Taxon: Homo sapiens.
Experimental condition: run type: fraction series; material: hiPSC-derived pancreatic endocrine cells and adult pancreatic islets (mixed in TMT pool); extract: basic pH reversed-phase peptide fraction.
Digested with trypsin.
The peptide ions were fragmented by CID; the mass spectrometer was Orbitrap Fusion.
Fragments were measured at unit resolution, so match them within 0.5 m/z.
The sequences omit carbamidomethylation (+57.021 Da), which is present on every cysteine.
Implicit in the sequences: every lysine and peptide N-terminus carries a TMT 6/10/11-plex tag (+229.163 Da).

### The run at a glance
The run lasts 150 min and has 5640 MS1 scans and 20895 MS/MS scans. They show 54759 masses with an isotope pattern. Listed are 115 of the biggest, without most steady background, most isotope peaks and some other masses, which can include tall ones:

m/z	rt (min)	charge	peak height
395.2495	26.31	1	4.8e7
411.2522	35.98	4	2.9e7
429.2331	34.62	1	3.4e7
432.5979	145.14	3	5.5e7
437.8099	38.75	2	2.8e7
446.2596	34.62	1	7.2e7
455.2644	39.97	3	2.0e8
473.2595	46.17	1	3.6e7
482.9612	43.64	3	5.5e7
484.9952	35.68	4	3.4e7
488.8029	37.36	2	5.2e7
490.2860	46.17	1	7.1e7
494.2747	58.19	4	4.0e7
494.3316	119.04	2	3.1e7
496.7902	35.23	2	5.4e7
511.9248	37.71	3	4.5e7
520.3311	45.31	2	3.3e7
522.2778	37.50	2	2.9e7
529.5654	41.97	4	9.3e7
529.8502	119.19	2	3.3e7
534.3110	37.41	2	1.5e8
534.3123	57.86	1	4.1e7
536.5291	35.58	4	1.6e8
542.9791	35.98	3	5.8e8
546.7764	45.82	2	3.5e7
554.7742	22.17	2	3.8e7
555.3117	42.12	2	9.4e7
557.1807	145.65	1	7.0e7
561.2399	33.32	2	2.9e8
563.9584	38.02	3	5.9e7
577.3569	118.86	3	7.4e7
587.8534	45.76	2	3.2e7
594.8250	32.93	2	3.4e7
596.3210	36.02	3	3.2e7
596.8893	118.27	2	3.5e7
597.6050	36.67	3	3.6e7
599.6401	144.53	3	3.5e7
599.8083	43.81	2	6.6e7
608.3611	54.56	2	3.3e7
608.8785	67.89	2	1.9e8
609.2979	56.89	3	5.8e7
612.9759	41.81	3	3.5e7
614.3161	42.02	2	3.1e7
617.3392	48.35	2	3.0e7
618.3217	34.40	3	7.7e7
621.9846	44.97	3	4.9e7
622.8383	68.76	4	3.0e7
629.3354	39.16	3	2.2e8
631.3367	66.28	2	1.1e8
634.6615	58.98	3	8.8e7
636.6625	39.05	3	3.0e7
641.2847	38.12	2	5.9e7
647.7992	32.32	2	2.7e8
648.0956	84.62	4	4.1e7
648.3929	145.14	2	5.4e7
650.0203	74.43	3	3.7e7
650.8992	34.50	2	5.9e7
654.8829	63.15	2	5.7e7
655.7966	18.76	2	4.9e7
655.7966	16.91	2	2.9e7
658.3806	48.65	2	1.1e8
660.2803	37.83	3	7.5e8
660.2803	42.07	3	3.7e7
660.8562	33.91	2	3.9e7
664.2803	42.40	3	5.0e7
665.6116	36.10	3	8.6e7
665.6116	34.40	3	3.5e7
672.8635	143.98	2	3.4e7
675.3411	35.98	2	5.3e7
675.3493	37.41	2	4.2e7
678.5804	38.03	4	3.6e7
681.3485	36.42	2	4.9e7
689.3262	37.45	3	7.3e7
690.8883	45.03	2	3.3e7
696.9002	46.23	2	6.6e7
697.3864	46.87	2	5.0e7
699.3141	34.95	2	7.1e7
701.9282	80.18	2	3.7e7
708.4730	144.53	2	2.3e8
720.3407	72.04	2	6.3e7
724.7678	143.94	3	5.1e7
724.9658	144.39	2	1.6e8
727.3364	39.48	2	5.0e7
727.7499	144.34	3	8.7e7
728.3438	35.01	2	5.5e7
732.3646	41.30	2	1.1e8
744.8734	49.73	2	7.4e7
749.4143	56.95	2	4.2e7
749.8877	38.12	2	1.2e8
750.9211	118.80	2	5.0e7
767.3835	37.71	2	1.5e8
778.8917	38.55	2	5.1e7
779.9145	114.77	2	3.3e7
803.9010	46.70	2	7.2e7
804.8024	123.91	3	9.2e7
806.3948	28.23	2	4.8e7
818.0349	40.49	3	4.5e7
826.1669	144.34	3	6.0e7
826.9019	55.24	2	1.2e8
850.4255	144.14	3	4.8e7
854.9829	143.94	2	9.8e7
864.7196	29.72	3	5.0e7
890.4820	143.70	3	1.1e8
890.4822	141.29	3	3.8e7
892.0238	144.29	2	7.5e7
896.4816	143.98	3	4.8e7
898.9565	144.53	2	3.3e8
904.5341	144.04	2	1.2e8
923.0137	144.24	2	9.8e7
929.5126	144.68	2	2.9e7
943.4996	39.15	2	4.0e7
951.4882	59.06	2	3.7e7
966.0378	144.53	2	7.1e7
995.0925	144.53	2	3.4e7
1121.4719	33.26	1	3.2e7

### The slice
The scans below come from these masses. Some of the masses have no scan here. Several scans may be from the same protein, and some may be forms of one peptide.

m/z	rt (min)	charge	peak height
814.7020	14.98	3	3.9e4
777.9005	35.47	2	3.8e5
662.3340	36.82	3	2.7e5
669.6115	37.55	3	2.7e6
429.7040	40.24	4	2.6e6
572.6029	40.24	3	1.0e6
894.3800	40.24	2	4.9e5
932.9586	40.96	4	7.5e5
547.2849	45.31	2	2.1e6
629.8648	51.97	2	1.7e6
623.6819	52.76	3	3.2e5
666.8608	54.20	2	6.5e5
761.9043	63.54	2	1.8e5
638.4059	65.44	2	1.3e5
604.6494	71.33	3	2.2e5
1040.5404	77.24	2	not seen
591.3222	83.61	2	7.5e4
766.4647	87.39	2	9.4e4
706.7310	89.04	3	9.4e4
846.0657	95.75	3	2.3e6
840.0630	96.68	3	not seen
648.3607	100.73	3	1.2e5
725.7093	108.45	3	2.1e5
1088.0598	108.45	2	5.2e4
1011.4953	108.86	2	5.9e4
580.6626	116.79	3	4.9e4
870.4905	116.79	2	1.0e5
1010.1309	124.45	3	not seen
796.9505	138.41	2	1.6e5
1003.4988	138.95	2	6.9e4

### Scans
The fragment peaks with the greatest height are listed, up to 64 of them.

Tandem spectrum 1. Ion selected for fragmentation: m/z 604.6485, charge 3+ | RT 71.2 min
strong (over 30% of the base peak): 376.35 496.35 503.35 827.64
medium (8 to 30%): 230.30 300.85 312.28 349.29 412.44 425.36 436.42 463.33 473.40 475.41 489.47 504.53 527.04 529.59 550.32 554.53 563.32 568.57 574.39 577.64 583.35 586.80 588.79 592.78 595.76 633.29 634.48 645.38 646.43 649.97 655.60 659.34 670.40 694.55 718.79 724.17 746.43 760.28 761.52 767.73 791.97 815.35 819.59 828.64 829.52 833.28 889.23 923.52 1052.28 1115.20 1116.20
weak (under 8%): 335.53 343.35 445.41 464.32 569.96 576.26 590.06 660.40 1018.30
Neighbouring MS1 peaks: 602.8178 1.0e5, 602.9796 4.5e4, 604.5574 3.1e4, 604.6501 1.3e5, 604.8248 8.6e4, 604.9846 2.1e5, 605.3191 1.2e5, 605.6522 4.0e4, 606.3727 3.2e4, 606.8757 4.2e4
Peak identities: {"y2 +HR": 312.28, "y3 +L": 425.36, "y4 +A": 496.35, "y5 +Y": 659.34, "y6 +T": 760.28, "y7^2 +E": 445.41, "y8 +E": 1018.30, "y11^2 +PPP": 655.60, "b1 +L": 343.35, "b2 +C": 503.35, "b6": 923.52, "b7^2 +E": 527.04, "b8^2 +T": 577.64, "b10^2 +YA": 694.55, "b12^2 +LH": 819.59, "b9-H2O^2": 649.97, "b2 isotope": 504.53, "y5 isotope": 660.40}
Best match: LCPPPEETYALHR
Certainty: 0.99

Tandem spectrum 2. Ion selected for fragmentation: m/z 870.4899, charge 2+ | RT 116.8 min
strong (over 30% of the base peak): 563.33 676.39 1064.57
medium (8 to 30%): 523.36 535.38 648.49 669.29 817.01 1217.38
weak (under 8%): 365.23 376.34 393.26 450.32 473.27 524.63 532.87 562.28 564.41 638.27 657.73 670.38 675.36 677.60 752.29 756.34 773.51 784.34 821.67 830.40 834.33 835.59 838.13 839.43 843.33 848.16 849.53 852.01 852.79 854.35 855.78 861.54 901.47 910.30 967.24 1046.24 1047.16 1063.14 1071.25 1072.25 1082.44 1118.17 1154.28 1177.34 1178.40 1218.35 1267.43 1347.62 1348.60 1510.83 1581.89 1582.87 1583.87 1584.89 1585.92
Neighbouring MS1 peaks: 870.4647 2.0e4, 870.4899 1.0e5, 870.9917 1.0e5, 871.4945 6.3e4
Peak identities: {"y1 +K": 376.34, "y2 +F": 523.36, "y3 +D": 638.27, "y5 +SN": 839.43, "y6 +A": 910.30, "y8 +PG": 1064.57, "b1 +Y": 393.26, "b2 +G": 450.32, "b3 +L": 563.33, "b4 +I": 676.39, "b6 +PG": 830.40, "b7 +A": 901.47, "b10 +SND": 1217.38, "a3": 535.38, "a4": 648.49, "precursor-H2O^2": 861.54, "b3 isotope": 564.41, "b10 isotope": 1218.35}
Best match: YGLIPGASNDFK
Certainty: 0.99

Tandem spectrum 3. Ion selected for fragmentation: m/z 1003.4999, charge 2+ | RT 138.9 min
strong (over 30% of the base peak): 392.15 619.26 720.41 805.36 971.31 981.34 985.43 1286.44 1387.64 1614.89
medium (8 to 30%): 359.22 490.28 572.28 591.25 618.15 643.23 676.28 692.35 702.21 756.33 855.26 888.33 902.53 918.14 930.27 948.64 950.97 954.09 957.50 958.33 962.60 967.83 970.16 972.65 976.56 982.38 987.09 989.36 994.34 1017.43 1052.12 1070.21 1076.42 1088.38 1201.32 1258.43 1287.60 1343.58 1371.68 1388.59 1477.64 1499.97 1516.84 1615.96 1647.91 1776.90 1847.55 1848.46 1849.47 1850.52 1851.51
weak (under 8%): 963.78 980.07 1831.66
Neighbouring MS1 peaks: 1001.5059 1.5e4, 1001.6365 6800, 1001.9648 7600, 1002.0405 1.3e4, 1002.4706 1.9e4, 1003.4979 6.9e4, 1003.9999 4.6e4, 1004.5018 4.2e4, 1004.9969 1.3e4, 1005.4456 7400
Peak identities: {"y3 +GCR": 392.15, "y7": 805.36, "y9 +AL": 989.36, "y10 +S": 1076.42, "y12 +PL": 1286.44, "y13 +T": 1387.64, "y14 +E": 1516.84, "y15 +M": 1647.91, "b1 +E": 359.22, "b2 +M": 490.28, "b3 +E": 619.26, "b4 +T": 720.41, "b6 +PL": 930.27, "b7 +S": 1017.43, "b8 +A": 1088.38, "b10 +LG": 1258.43, "b11 +I": 1371.68, "b13 +QD": 1614.89, "b15 +GC": 1831.66, "y5-NH3": 618.15, "b4-H2O": 702.21, "a3": 591.25, "a4": 692.35, "a6": 902.53, "precursor-H2O^2": 994.34, "y12 isotope": 1287.60, "y13 isotope": 1388.59, "b13 isotope": 1615.96}
Best match: EMETPLSALGIQDGCR
Certainty: 0.99

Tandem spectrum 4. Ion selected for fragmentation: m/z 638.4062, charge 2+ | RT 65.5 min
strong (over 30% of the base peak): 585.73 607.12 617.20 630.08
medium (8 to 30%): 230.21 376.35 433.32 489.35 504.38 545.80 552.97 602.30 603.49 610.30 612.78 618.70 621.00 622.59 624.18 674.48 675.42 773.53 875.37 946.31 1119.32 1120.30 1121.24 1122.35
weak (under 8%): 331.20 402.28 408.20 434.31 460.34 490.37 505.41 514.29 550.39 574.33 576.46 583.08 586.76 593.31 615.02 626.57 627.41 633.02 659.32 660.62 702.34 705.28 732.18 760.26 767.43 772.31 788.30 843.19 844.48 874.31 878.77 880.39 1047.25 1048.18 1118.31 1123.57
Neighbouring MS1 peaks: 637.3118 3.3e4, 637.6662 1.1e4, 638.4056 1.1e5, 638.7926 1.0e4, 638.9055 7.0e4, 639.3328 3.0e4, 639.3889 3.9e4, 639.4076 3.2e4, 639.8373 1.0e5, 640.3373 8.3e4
Peak identities: {"y1 +K": 376.35, "y2 +G": 433.32, "y3 +A": 504.38, "y5 +GL": 674.48, "b1 +T": 331.20, "b2 +A": 402.28, "b3 +S": 489.35, "b4 +L": 602.30, "b5 +G": 659.32, "y5 isotope": 675.42}
Best match: TASLGLAGK
Certainty: 0.99

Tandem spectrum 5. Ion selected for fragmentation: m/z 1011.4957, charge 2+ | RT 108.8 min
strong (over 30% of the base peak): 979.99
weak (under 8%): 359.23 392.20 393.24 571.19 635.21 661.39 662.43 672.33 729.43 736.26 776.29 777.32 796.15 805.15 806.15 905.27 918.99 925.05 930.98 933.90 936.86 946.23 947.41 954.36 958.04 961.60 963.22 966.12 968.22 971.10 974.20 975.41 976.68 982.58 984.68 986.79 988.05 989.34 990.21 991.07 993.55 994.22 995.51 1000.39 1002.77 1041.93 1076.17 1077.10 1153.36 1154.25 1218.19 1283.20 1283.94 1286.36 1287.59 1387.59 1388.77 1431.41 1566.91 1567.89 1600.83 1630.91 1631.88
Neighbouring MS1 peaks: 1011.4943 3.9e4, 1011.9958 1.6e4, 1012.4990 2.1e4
Peak identities: {"y3 +GCR": 392.20, "y9": 989.34, "y3 isotope": 393.24, "y9 isotope": 990.21}
Best match: EM[Oxidation]ETPLSALGIQDGCR
Certainty: 0.90

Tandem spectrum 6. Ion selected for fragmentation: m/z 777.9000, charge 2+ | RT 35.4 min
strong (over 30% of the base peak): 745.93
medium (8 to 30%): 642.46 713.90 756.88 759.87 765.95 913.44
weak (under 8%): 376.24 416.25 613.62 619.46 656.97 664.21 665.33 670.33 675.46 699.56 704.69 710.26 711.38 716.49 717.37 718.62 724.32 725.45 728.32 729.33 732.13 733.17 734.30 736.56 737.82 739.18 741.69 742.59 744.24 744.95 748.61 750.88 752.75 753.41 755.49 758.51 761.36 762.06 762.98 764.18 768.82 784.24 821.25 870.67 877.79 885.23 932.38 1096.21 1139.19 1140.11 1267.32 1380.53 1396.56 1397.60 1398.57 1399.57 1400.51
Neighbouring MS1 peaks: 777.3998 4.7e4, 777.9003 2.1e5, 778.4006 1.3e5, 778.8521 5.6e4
Peak identities: {"precursor-H2O^2": 768.82}
Best match: M[Oxidation]IEDSGPGM[Oxidation]K
Certainty: 0.90

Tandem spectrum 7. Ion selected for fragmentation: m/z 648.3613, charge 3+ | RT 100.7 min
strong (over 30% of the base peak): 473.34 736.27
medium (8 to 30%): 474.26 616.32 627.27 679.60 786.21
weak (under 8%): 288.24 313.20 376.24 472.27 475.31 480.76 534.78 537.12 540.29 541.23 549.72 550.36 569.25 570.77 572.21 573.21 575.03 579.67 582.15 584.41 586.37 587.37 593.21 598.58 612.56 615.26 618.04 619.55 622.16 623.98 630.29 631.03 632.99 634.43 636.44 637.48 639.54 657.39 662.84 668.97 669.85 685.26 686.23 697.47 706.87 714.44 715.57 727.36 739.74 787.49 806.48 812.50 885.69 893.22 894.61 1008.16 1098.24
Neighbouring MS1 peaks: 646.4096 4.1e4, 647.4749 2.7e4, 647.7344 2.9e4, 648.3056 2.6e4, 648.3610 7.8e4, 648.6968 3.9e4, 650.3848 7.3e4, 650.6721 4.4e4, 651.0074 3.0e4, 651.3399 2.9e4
Peak identities: {"y1 +K": 376.24, "y2 +P": 473.34, "y4 +QI": 714.44, "b5": 786.21, "b9^2": 615.26, "b3-NH3": 569.25, "y10^2 or b10^2": 679.60, "y11^2 or b11^2": 736.27, "y2 isotope": 474.26, "y4 isotope": 715.57}
Best match: ELNAEPSQMQIPK
Certainty: 0.98

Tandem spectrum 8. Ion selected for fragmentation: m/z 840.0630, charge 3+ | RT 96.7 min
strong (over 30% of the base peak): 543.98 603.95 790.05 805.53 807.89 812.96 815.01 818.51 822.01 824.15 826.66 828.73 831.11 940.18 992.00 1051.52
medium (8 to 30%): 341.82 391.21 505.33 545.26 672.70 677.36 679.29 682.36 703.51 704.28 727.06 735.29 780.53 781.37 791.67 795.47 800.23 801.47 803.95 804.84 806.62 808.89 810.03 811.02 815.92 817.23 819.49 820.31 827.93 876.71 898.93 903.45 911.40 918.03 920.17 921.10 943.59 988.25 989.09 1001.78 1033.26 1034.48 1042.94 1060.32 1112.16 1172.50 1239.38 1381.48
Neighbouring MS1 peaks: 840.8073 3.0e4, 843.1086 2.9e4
Peak identities: {"y5": 679.29, "y6 +F": 826.66, "y7 +N": 940.18, "y12": 1381.48, "y14^2 +DQ": 812.96, "b3 +ADE": 545.26, "b4 +H": 682.36, "b4^2": 341.82, "b5 +V": 781.37, "b5^2": 391.21, "b7^2 +ID": 505.33, "b13^2": 790.05, "b16^2 +NFY": 1001.78, "b17^2 +V": 1051.52, "b19^2 +IE": 1172.50, "b15-H2O^2": 911.40}
Best match: ADEHVIDQGD[Dehydrated]DGDNFYVIER
Certainty: 0.40
Competing matches: ADEHVIDQGDD[Dehydrated]GDNFYVIER [0.35]; anything else [0.25]
These differ only in where the modification sits.

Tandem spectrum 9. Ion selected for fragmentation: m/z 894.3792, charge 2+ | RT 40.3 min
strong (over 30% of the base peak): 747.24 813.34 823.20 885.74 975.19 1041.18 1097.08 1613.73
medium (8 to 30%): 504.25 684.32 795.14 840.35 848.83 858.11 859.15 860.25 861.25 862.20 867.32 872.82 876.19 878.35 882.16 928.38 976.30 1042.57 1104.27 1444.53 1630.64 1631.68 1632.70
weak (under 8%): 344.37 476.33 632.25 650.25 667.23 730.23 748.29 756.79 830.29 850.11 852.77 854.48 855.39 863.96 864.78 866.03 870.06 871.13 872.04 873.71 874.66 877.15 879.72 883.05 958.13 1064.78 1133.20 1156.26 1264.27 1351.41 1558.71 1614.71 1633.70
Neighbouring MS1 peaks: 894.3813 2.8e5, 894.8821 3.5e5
Peak identities: {"y5": 684.32, "y6 +E": 813.34, "y7 +D": 928.38, "y8 +I": 1041.18, "y9 +D": 1156.26, "y11 +CQ": 1444.53, "b1 +N": 344.37, "b2 +C": 504.25, "b3 +Q": 632.25, "b4 +D": 747.24, "b5 +I": 860.25, "b6 +D": 975.19, "b7 +E": 1104.27, "b8 +C": 1264.27, "b9 +S": 1351.41, "b11 +FD": 1613.73, "y5-NH3": 667.23, "y6-H2O": 795.14, "b4-NH3": 730.23, "a2": 476.33, "precursor-H2O^2": 885.74, "b4 isotope": 748.29, "b5 isotope": 861.25, "b6 isotope": 976.30, "b11 isotope": 1614.71}
Best match: NCQDIDECSFDR
Certainty: 0.99

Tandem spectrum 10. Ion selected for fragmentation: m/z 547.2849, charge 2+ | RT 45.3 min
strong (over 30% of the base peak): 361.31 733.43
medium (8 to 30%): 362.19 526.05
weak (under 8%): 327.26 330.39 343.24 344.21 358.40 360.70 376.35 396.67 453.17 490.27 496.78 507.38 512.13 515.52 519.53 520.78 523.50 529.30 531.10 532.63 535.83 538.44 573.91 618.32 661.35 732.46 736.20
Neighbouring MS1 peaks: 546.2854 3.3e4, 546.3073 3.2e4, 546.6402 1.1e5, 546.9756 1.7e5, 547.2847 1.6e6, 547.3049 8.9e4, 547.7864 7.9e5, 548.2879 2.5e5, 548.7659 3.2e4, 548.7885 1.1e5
Peak identities: no ion series assigned
Best match: not identified

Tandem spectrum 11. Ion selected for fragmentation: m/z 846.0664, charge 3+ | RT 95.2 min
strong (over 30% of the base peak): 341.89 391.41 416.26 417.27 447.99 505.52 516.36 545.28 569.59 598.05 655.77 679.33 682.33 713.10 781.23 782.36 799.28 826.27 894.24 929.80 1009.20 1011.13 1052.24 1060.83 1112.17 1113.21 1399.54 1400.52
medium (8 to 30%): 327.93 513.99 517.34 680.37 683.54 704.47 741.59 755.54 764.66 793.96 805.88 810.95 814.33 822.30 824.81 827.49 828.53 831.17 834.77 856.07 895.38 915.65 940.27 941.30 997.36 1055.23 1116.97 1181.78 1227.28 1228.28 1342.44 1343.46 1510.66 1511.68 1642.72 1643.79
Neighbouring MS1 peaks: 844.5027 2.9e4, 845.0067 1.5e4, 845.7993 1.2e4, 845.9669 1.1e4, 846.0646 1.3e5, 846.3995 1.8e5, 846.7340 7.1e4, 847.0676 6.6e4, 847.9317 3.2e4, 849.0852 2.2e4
Peak identities: {"y4": 516.36, "y5 +Y": 679.33, "y6 +F": 826.27, "y7 +N": 940.27, "y8 +D": 1055.23, "y10 +DG": 1227.28, "y11 +D": 1342.44, "y12 +G": 1399.54, "y13^2 +Q": 764.66, "y14 +D": 1642.72, "y14^2": 822.30, "b2 +AD": 416.26, "b3 +E": 545.28, "b4 +H": 682.33, "b4^2": 341.89, "b5 +V": 781.23, "b5^2": 391.41, "b6 +I": 894.24, "b6^2": 447.99, "b7^2 +D": 505.52, "b8^2 +Q": 569.59, "b9^2 +G": 598.05, "b10^2 +D": 655.77, "b11^2 +D": 713.10, "b12^2 +G": 741.59, "b13^2 +D": 799.28, "b14^2 +N": 856.07, "b15^2 +F": 929.80, "b16^2 +Y": 1011.13, "b18^2 +VI": 1116.97, "b19^2 +E": 1181.78, "y13-NH3": 1510.66, "y18^2 or b17^2": 1060.83, "y5 isotope": 680.37, "b5 isotope": 782.36, "b6 isotope": 895.38, "y10 isotope": 1228.28, "y12 isotope": 1400.52, "y13-NH3 isotope": 1511.68}
Best match: ADEHVIDQGDDGDNFYVIER
Certainty: 0.99

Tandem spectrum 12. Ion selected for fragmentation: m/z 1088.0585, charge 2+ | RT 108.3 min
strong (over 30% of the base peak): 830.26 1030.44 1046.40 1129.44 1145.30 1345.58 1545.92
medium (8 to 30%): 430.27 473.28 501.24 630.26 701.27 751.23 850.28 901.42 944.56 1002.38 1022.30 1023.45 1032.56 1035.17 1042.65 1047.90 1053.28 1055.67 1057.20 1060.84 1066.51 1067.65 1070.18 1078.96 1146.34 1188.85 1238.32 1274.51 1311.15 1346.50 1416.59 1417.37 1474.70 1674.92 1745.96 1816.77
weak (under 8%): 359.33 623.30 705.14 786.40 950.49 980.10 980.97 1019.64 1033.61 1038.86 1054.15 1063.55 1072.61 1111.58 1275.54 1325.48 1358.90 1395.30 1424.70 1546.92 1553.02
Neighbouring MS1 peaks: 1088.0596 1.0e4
Peak identities: {"y5": 623.30, "y6 +Q": 751.23, "y7 +V": 850.28, "y9 +PV": 1046.40, "y10 +V": 1145.30, "y11 +E": 1274.51, "y12 +A": 1345.58, "y13 +E": 1474.70, "y14 +A": 1545.92, "y15 +E": 1674.92, "y16 +A": 1745.96, "y17 +A": 1816.77, "b1 +E": 359.33, "b2 +A": 430.27, "b3 +A": 501.24, "b4 +E": 630.26, "b5 +A": 701.27, "b6 +E": 830.26, "b7 +A": 901.42, "b8 +E": 1030.44, "b9 +V": 1129.44, "b11 +PV": 1325.48, "b12 +V": 1424.70, "b9-H2O": 1111.58, "a3": 473.28, "a8": 1002.38, "precursor-H2O^2": 1078.96, "y10 isotope": 1146.34, "y11 isotope": 1275.54, "y12 isotope": 1346.50, "y14 isotope": 1546.92}
Best match: EAAEAEAEVPVVQYVGER
Certainty: 0.99

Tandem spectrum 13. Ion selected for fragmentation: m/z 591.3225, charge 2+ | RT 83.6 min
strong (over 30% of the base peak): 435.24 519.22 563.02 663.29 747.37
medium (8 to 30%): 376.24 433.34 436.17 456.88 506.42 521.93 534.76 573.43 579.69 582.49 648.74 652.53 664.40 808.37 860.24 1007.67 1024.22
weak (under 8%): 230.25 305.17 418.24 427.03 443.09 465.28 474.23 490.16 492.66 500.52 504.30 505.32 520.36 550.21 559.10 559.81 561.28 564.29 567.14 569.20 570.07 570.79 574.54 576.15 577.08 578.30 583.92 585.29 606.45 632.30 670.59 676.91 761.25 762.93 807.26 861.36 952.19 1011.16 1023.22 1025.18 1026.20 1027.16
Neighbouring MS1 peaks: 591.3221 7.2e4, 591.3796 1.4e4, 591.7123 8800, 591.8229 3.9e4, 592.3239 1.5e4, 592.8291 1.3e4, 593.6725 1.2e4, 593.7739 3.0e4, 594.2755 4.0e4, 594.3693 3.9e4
Peak identities: {"y3 +LFR": 435.24, "y4 +D": 550.21, "y5 +L": 663.29, "y7^2 +SD": 433.34, "b3 +SSD": 519.22, "b4 +L": 632.30, "b5 +D": 747.37, "y2-NH3": 305.17, "y3-NH3": 418.24, "a2": 376.24, "precursor-H2O^2": 582.49, "y3 isotope": 436.17, "b3 isotope": 520.36, "y5 isotope": 664.40}
Best match: SSDLDLFR
Certainty: 0.99

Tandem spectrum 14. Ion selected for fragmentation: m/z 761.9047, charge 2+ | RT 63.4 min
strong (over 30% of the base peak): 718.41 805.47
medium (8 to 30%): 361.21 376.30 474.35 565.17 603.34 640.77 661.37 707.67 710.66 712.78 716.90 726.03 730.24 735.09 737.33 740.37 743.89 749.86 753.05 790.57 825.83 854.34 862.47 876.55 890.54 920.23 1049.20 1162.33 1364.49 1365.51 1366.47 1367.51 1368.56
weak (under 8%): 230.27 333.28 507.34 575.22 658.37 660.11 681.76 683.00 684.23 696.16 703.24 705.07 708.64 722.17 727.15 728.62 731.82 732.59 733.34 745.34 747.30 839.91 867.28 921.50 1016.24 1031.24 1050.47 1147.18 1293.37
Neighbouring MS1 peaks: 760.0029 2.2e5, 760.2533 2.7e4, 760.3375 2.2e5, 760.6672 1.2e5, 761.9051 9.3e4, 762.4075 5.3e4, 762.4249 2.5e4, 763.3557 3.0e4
Peak identities: {"y1 +K": 376.30, "y2 +M": 507.34, "y4 +PG": 661.37, "y6 +SG": 805.47, "b1 +M": 361.21, "b2 +I": 474.35, "b3 +E": 603.34, "b6 +DSG": 862.47, "a1": 333.28, "a3": 575.22, "y5 or b4": 718.41, "precursor-H2O^2": 753.05}
Best match: MIEDSGPGMK
Certainty: 0.99

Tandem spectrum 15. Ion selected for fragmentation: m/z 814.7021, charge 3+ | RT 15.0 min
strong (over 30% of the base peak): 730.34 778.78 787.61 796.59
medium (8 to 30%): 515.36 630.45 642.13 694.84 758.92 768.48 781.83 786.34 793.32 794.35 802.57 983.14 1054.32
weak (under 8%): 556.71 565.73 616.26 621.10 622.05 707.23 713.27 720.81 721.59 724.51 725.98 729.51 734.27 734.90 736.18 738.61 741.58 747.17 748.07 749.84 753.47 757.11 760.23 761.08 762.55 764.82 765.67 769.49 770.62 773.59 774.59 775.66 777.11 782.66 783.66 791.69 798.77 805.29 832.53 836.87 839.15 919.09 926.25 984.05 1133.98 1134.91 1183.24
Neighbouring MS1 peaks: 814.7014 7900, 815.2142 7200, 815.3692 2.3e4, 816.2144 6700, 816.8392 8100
Peak identities: {"y7": 839.15, "y8 +S": 926.25, "y9 +G": 983.14, "y10 +A": 1054.32, "y11 +E": 1183.24, "y13^2 +TE": 707.23, "y14^2 +D": 764.82, "b4": 642.13, "b6 +SG": 786.34, "b8^2 +QD": 515.36, "b10^2 +TE": 630.45, "b11^2 +E": 694.84, "b12^2 +A": 730.34, "b13^2 +G": 758.92, "b14^2 +S": 802.57, "b14-H2O^2": 793.32, "y9 isotope": 984.05}
Best match: STSHSGQDTEEAGSSM[Oxidation]STLER
Certainty: 0.99

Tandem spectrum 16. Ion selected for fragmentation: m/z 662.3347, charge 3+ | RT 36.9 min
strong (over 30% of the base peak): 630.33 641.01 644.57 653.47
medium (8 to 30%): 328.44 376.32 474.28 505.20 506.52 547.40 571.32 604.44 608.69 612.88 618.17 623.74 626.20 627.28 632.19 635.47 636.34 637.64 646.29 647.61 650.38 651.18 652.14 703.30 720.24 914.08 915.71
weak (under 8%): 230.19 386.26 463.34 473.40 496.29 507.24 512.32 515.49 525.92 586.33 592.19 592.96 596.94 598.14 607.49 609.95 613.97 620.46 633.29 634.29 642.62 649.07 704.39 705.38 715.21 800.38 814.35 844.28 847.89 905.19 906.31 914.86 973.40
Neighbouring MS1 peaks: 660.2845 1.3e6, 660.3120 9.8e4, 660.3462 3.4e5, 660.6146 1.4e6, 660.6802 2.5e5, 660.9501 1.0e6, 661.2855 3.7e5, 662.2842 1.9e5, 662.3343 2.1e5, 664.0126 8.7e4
Peak identities: {"y4": 386.26, "y6^2 +RL": 328.44, "y11^2": 571.32, "b3 +EVG": 515.49, "b4 +A": 586.33, "b6 +EE": 844.28, "b7 +E": 973.40, "b10^2 +ANG": 608.69, "b13^2 +DRL": 800.38}
Best match: EVGAEEEANGDRLPGGR
Certainty: 0.90

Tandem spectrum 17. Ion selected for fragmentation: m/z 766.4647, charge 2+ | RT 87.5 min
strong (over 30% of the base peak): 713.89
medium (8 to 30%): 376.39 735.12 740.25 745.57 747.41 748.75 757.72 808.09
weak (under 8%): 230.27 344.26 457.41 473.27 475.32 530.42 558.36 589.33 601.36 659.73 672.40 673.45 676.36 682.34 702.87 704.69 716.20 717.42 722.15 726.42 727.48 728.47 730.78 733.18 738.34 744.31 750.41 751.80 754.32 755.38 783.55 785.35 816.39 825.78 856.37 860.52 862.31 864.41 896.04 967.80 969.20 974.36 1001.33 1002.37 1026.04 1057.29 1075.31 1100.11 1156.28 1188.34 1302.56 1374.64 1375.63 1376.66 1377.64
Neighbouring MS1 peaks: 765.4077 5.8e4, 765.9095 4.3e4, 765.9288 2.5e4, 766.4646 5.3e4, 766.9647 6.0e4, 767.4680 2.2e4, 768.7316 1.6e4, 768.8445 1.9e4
Peak identities: {"y1 +K": 376.39, "y2 +V": 475.32, "y3 +N": 589.33, "y4 +S": 676.36, "y5 +A": 747.41, "y6 +L": 860.52, "b1 +N": 344.26, "b3 +LT": 558.36, "b4 +N": 672.40, "b5 +L": 785.35, "b6 +A": 856.37, "a3": 530.42, "precursor-H2O^2": 757.72, "b4 isotope": 673.45}
Best match: NLTNLASNVK
Certainty: 0.99

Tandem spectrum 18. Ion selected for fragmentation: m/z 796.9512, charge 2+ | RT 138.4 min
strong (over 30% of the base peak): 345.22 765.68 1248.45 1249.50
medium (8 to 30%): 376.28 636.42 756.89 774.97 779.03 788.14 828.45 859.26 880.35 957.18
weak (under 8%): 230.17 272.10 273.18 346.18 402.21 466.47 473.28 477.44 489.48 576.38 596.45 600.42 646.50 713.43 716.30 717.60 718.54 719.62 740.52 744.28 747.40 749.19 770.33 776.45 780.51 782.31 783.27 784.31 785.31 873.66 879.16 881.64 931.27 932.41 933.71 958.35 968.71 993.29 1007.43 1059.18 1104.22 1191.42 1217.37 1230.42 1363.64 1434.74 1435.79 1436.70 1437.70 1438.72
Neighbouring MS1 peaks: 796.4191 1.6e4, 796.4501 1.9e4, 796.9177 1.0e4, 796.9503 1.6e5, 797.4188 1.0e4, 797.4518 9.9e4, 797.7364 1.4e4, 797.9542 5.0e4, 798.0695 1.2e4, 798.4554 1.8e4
Peak identities: {"y1 +K": 376.28, "y2 +L": 489.48, "y3 +F": 636.42, "y4 +E": 765.68, "y5 +D": 880.35, "y8^2 +PTL": 596.45, "y9 +G": 1248.45, "b1 +D": 345.22, "b2 +G": 402.21, "b4 +PT": 600.42, "b5 +L": 713.43, "b6 +D": 828.45, "b7 +E": 957.18, "y4-H2O": 747.40, "precursor-H2O^2": 788.14, "b7 isotope": 958.35, "y9 isotope": 1249.50}
Best match: DGPTLDEFLK
Certainty: 0.99

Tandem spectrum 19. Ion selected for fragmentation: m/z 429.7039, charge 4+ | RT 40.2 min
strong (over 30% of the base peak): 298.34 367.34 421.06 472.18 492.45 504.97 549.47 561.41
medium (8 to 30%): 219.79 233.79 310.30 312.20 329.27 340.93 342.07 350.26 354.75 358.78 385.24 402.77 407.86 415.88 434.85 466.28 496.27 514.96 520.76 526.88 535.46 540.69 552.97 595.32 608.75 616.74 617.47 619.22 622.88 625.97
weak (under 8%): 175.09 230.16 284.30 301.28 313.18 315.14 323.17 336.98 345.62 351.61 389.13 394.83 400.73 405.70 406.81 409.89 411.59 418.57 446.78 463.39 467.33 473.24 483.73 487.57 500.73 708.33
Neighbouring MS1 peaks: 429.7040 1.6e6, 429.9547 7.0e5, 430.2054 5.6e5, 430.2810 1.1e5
Peak identities: {"y1 +R": 175.09, "y2 +H": 312.20, "y3 +C": 472.18, "y4 +F": 619.22, "y4^2": 310.30, "y5^2 +N": 367.34, "y7^2 +CD": 504.97, "y8^2 +L": 561.41, "y9^2 +E": 625.97, "b1 +V": 329.27, "b2 +H": 466.28, "b2^2": 233.79, "b3 +E": 595.32, "b3^2": 298.34, "b4 +L": 708.33, "b4^2": 354.75, "b5^2 +C": 434.85, "b6^2 +D": 492.45, "b7^2 +N": 549.47, "b8^2 +F": 622.88, "a1": 301.28, "b2 isotope": 467.33, "y3 isotope": 473.24}
Best match: VHELCDNFCHR
Certainty: 0.99

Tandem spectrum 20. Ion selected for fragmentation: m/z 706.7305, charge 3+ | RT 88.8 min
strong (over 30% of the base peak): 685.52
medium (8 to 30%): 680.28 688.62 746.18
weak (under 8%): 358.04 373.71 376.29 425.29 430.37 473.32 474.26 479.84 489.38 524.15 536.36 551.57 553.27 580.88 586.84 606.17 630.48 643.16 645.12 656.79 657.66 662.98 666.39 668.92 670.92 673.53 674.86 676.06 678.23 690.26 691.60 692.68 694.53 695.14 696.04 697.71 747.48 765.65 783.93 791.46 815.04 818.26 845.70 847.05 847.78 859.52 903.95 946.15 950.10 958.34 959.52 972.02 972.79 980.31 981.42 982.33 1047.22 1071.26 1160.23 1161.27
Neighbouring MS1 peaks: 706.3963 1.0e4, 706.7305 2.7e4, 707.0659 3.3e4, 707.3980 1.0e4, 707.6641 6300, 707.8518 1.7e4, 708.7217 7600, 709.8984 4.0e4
Peak identities: {"y4": 553.27, "y5 +H": 690.26, "y6 +Q": 818.26, "y7 +Q": 946.15, "y8 +T": 1047.22, "y9^2 +I": 580.88, "y10^2 +V": 630.48, "b6": 746.18, "b8 +IV": 958.34, "b8^2": 479.84, "b15^2": 903.95, "b8 isotope": 959.52}
Best match: GGSPFAIVITQQHQIHR
Certainty: 0.99

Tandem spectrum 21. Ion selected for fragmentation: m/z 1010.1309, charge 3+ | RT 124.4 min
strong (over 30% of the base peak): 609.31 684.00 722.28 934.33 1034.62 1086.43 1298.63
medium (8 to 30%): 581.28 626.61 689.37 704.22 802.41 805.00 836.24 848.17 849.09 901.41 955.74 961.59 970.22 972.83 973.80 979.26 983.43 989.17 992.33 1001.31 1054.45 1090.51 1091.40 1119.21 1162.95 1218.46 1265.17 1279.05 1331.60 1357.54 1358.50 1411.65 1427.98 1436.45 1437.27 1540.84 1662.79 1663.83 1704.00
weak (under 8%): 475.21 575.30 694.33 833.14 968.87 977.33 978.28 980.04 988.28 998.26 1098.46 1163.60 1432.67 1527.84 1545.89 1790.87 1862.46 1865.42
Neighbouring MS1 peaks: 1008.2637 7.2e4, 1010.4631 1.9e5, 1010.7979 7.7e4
Peak identities: {"y7": 848.17, "y9 +EL": 1090.51, "y12 +PGL": 1357.54, "y15 +MSS": 1662.79, "y19^2": 1098.46, "y20^2 +E": 1162.95, "b3 +ESE": 575.30, "b4 +E": 704.22, "b5 +E": 833.14, "b6 +R": 989.17, "b8^2 +FD": 626.61, "b9^2 +D": 684.00, "b12^2 +MSS": 836.24, "b15^2 +PGL": 970.22, "b16^2 +E": 1034.62, "b17^2 +L": 1091.40, "b23^2": 1427.98, "y21-H2O^2": 1218.46, "y7 isotope": 849.09, "y12 isotope": 1358.50, "y15 isotope": 1663.83}
Best match: ESEEERFDDMSSPGLELPSCELSR
Certainty: 0.90

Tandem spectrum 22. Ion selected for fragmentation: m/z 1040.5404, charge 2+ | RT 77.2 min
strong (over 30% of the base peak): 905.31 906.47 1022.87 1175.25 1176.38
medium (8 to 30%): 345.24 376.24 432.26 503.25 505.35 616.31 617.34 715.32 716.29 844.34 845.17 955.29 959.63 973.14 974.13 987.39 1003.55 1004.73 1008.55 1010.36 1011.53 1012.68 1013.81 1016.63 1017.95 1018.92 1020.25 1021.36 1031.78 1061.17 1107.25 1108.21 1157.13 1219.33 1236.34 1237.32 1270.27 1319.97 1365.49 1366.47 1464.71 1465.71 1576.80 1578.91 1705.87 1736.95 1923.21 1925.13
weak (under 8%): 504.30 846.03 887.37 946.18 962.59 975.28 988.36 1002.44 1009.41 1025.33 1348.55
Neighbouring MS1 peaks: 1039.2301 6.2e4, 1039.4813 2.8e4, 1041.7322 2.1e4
Peak identities: {"y1 +K": 376.24, "y2 +E": 505.35, "y6": 905.31, "y7 +N[Deamidated]": 1020.25, "y8 +S": 1107.25, "y9 +E": 1236.34, "y10 +E": 1365.49, "y11 +V": 1464.71, "b1 +D": 345.24, "b2 +S": 432.26, "b3 +A": 503.25, "b4 +L": 616.31, "b5 +V": 715.32, "b6 +E": 844.34, "b7 +E": 973.14, "b9 +SN[Deamidated]": 1175.25, "y6-H2O": 887.37, "y7-H2O": 1002.44, "y10-NH3": 1348.55, "b7-H2O": 955.29, "b4 isotope": 617.34, "b6 isotope": 845.17}
Best match: DSALVEESN[Deamidated]GTLEEK
Certainty: 0.98

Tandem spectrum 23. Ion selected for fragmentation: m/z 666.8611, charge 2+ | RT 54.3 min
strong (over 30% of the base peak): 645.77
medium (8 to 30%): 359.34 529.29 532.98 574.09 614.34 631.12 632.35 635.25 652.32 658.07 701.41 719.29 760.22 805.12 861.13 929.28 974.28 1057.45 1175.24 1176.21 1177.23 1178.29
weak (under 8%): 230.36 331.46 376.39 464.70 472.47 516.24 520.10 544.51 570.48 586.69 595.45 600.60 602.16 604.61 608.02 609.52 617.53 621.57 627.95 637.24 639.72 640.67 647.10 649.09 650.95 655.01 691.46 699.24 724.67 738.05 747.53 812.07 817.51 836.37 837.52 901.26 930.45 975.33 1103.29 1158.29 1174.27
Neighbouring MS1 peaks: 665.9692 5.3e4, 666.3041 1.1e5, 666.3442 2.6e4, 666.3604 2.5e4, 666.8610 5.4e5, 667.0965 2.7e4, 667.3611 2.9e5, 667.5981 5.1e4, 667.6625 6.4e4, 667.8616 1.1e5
Peak identities: {"y6": 701.41, "y7 +C": 861.13, "y8 +L": 974.28, "b1 +E": 359.34, "b4 +LCS": 719.29, "b6 +PL": 929.28, "b7 +Q": 1057.45, "y5 or b3-H2O": 614.34, "precursor-H2O^2": 658.07, "b6 isotope": 930.45, "y8 isotope": 975.33}
Best match: ELCSPLQTR
Certainty: 0.99

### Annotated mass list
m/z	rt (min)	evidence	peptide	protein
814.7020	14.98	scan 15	STSHSGQDTEEAGSSM[Oxidation]STLER	DCC
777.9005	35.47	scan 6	M[Oxidation]IEDSGPGM[Oxidation]K	VPS45
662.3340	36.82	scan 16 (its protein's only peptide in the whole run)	EVGAEEEANGDRLPGGR	IGDCC4 (rests on one peptide)
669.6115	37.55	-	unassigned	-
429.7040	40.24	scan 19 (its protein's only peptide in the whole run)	VHELCDNFCHR	MEIS1 (or a close relative) (rests on one peptide)
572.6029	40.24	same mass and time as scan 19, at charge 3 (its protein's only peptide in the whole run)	VHELCDNFCHR	MEIS1 (or a close relative) (rests on one peptide)
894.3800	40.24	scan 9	NCQDIDECSFDR	SCUBE3
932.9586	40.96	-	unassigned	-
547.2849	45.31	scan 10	unassigned	-
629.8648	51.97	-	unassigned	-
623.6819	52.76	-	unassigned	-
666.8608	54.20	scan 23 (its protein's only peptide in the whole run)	ELCSPLQTR	PIK3C2B (rests on one peptide)
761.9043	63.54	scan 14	MIEDSGPGMK	VPS45
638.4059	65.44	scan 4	TASLGLAGK	DCC
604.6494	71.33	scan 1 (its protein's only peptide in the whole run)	LCPPPEETYALHR	COQ8B (rests on one peptide)
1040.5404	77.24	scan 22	DSALVEESN[Deamidated]GTLEEK	TRMT6
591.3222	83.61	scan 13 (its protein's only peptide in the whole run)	SSDLDLFR	DNAJC14 (rests on one peptide)
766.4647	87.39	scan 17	NLTNLASNVK	ZBTB10
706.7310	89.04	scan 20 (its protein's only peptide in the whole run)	GGSPFAIVITQQHQIHR	NCOA5 (rests on one peptide)
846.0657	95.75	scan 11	ADEHVIDQGDDGDNFYVIER	PRKAR2A
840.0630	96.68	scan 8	ADEHVIDQGD[Dehydrated]DGDNFYVIER (only a guess)	PRKAR2A, if the peptide is right
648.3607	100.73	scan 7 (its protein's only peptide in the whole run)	ELNAEPSQMQIPK	PARD3 (rests on one peptide)
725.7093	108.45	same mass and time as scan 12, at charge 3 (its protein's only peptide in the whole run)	EAAEAEAEVPVVQYVGER	RCC1L (rests on one peptide)
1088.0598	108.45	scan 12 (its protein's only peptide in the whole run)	EAAEAEAEVPVVQYVGER	RCC1L (rests on one peptide)
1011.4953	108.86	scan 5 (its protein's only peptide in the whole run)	EM[Oxidation]ETPLSALGIQDGCR	BAG1 (rests on one peptide)
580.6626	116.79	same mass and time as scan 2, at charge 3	YGLIPGASNDFK	ZBTB10
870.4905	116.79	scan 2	YGLIPGASNDFK	ZBTB10
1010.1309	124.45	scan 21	ESEEERFDDMSSPGLELPSCELSR	PPP4R3A
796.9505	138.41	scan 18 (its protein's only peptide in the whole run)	DGPTLDEFLK	NYNRIN (rests on one peptide)
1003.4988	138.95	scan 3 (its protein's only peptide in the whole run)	EMETPLSALGIQDGCR	BAG1 (rests on one peptide)

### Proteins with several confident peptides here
- Scans 2 and 17: 2 peptides of Zinc finger and BTB domain-containing protein 10 (ZBTB10, Q96DT7). These scans cover residues 506-515 and 685-696 of its 871 residues.
- Scans 4 and 15: 2 peptides of Netrin receptor DCC (DCC, P43146). These scans cover residues 1202-1222 and 1381-1389 of its 1447 residues.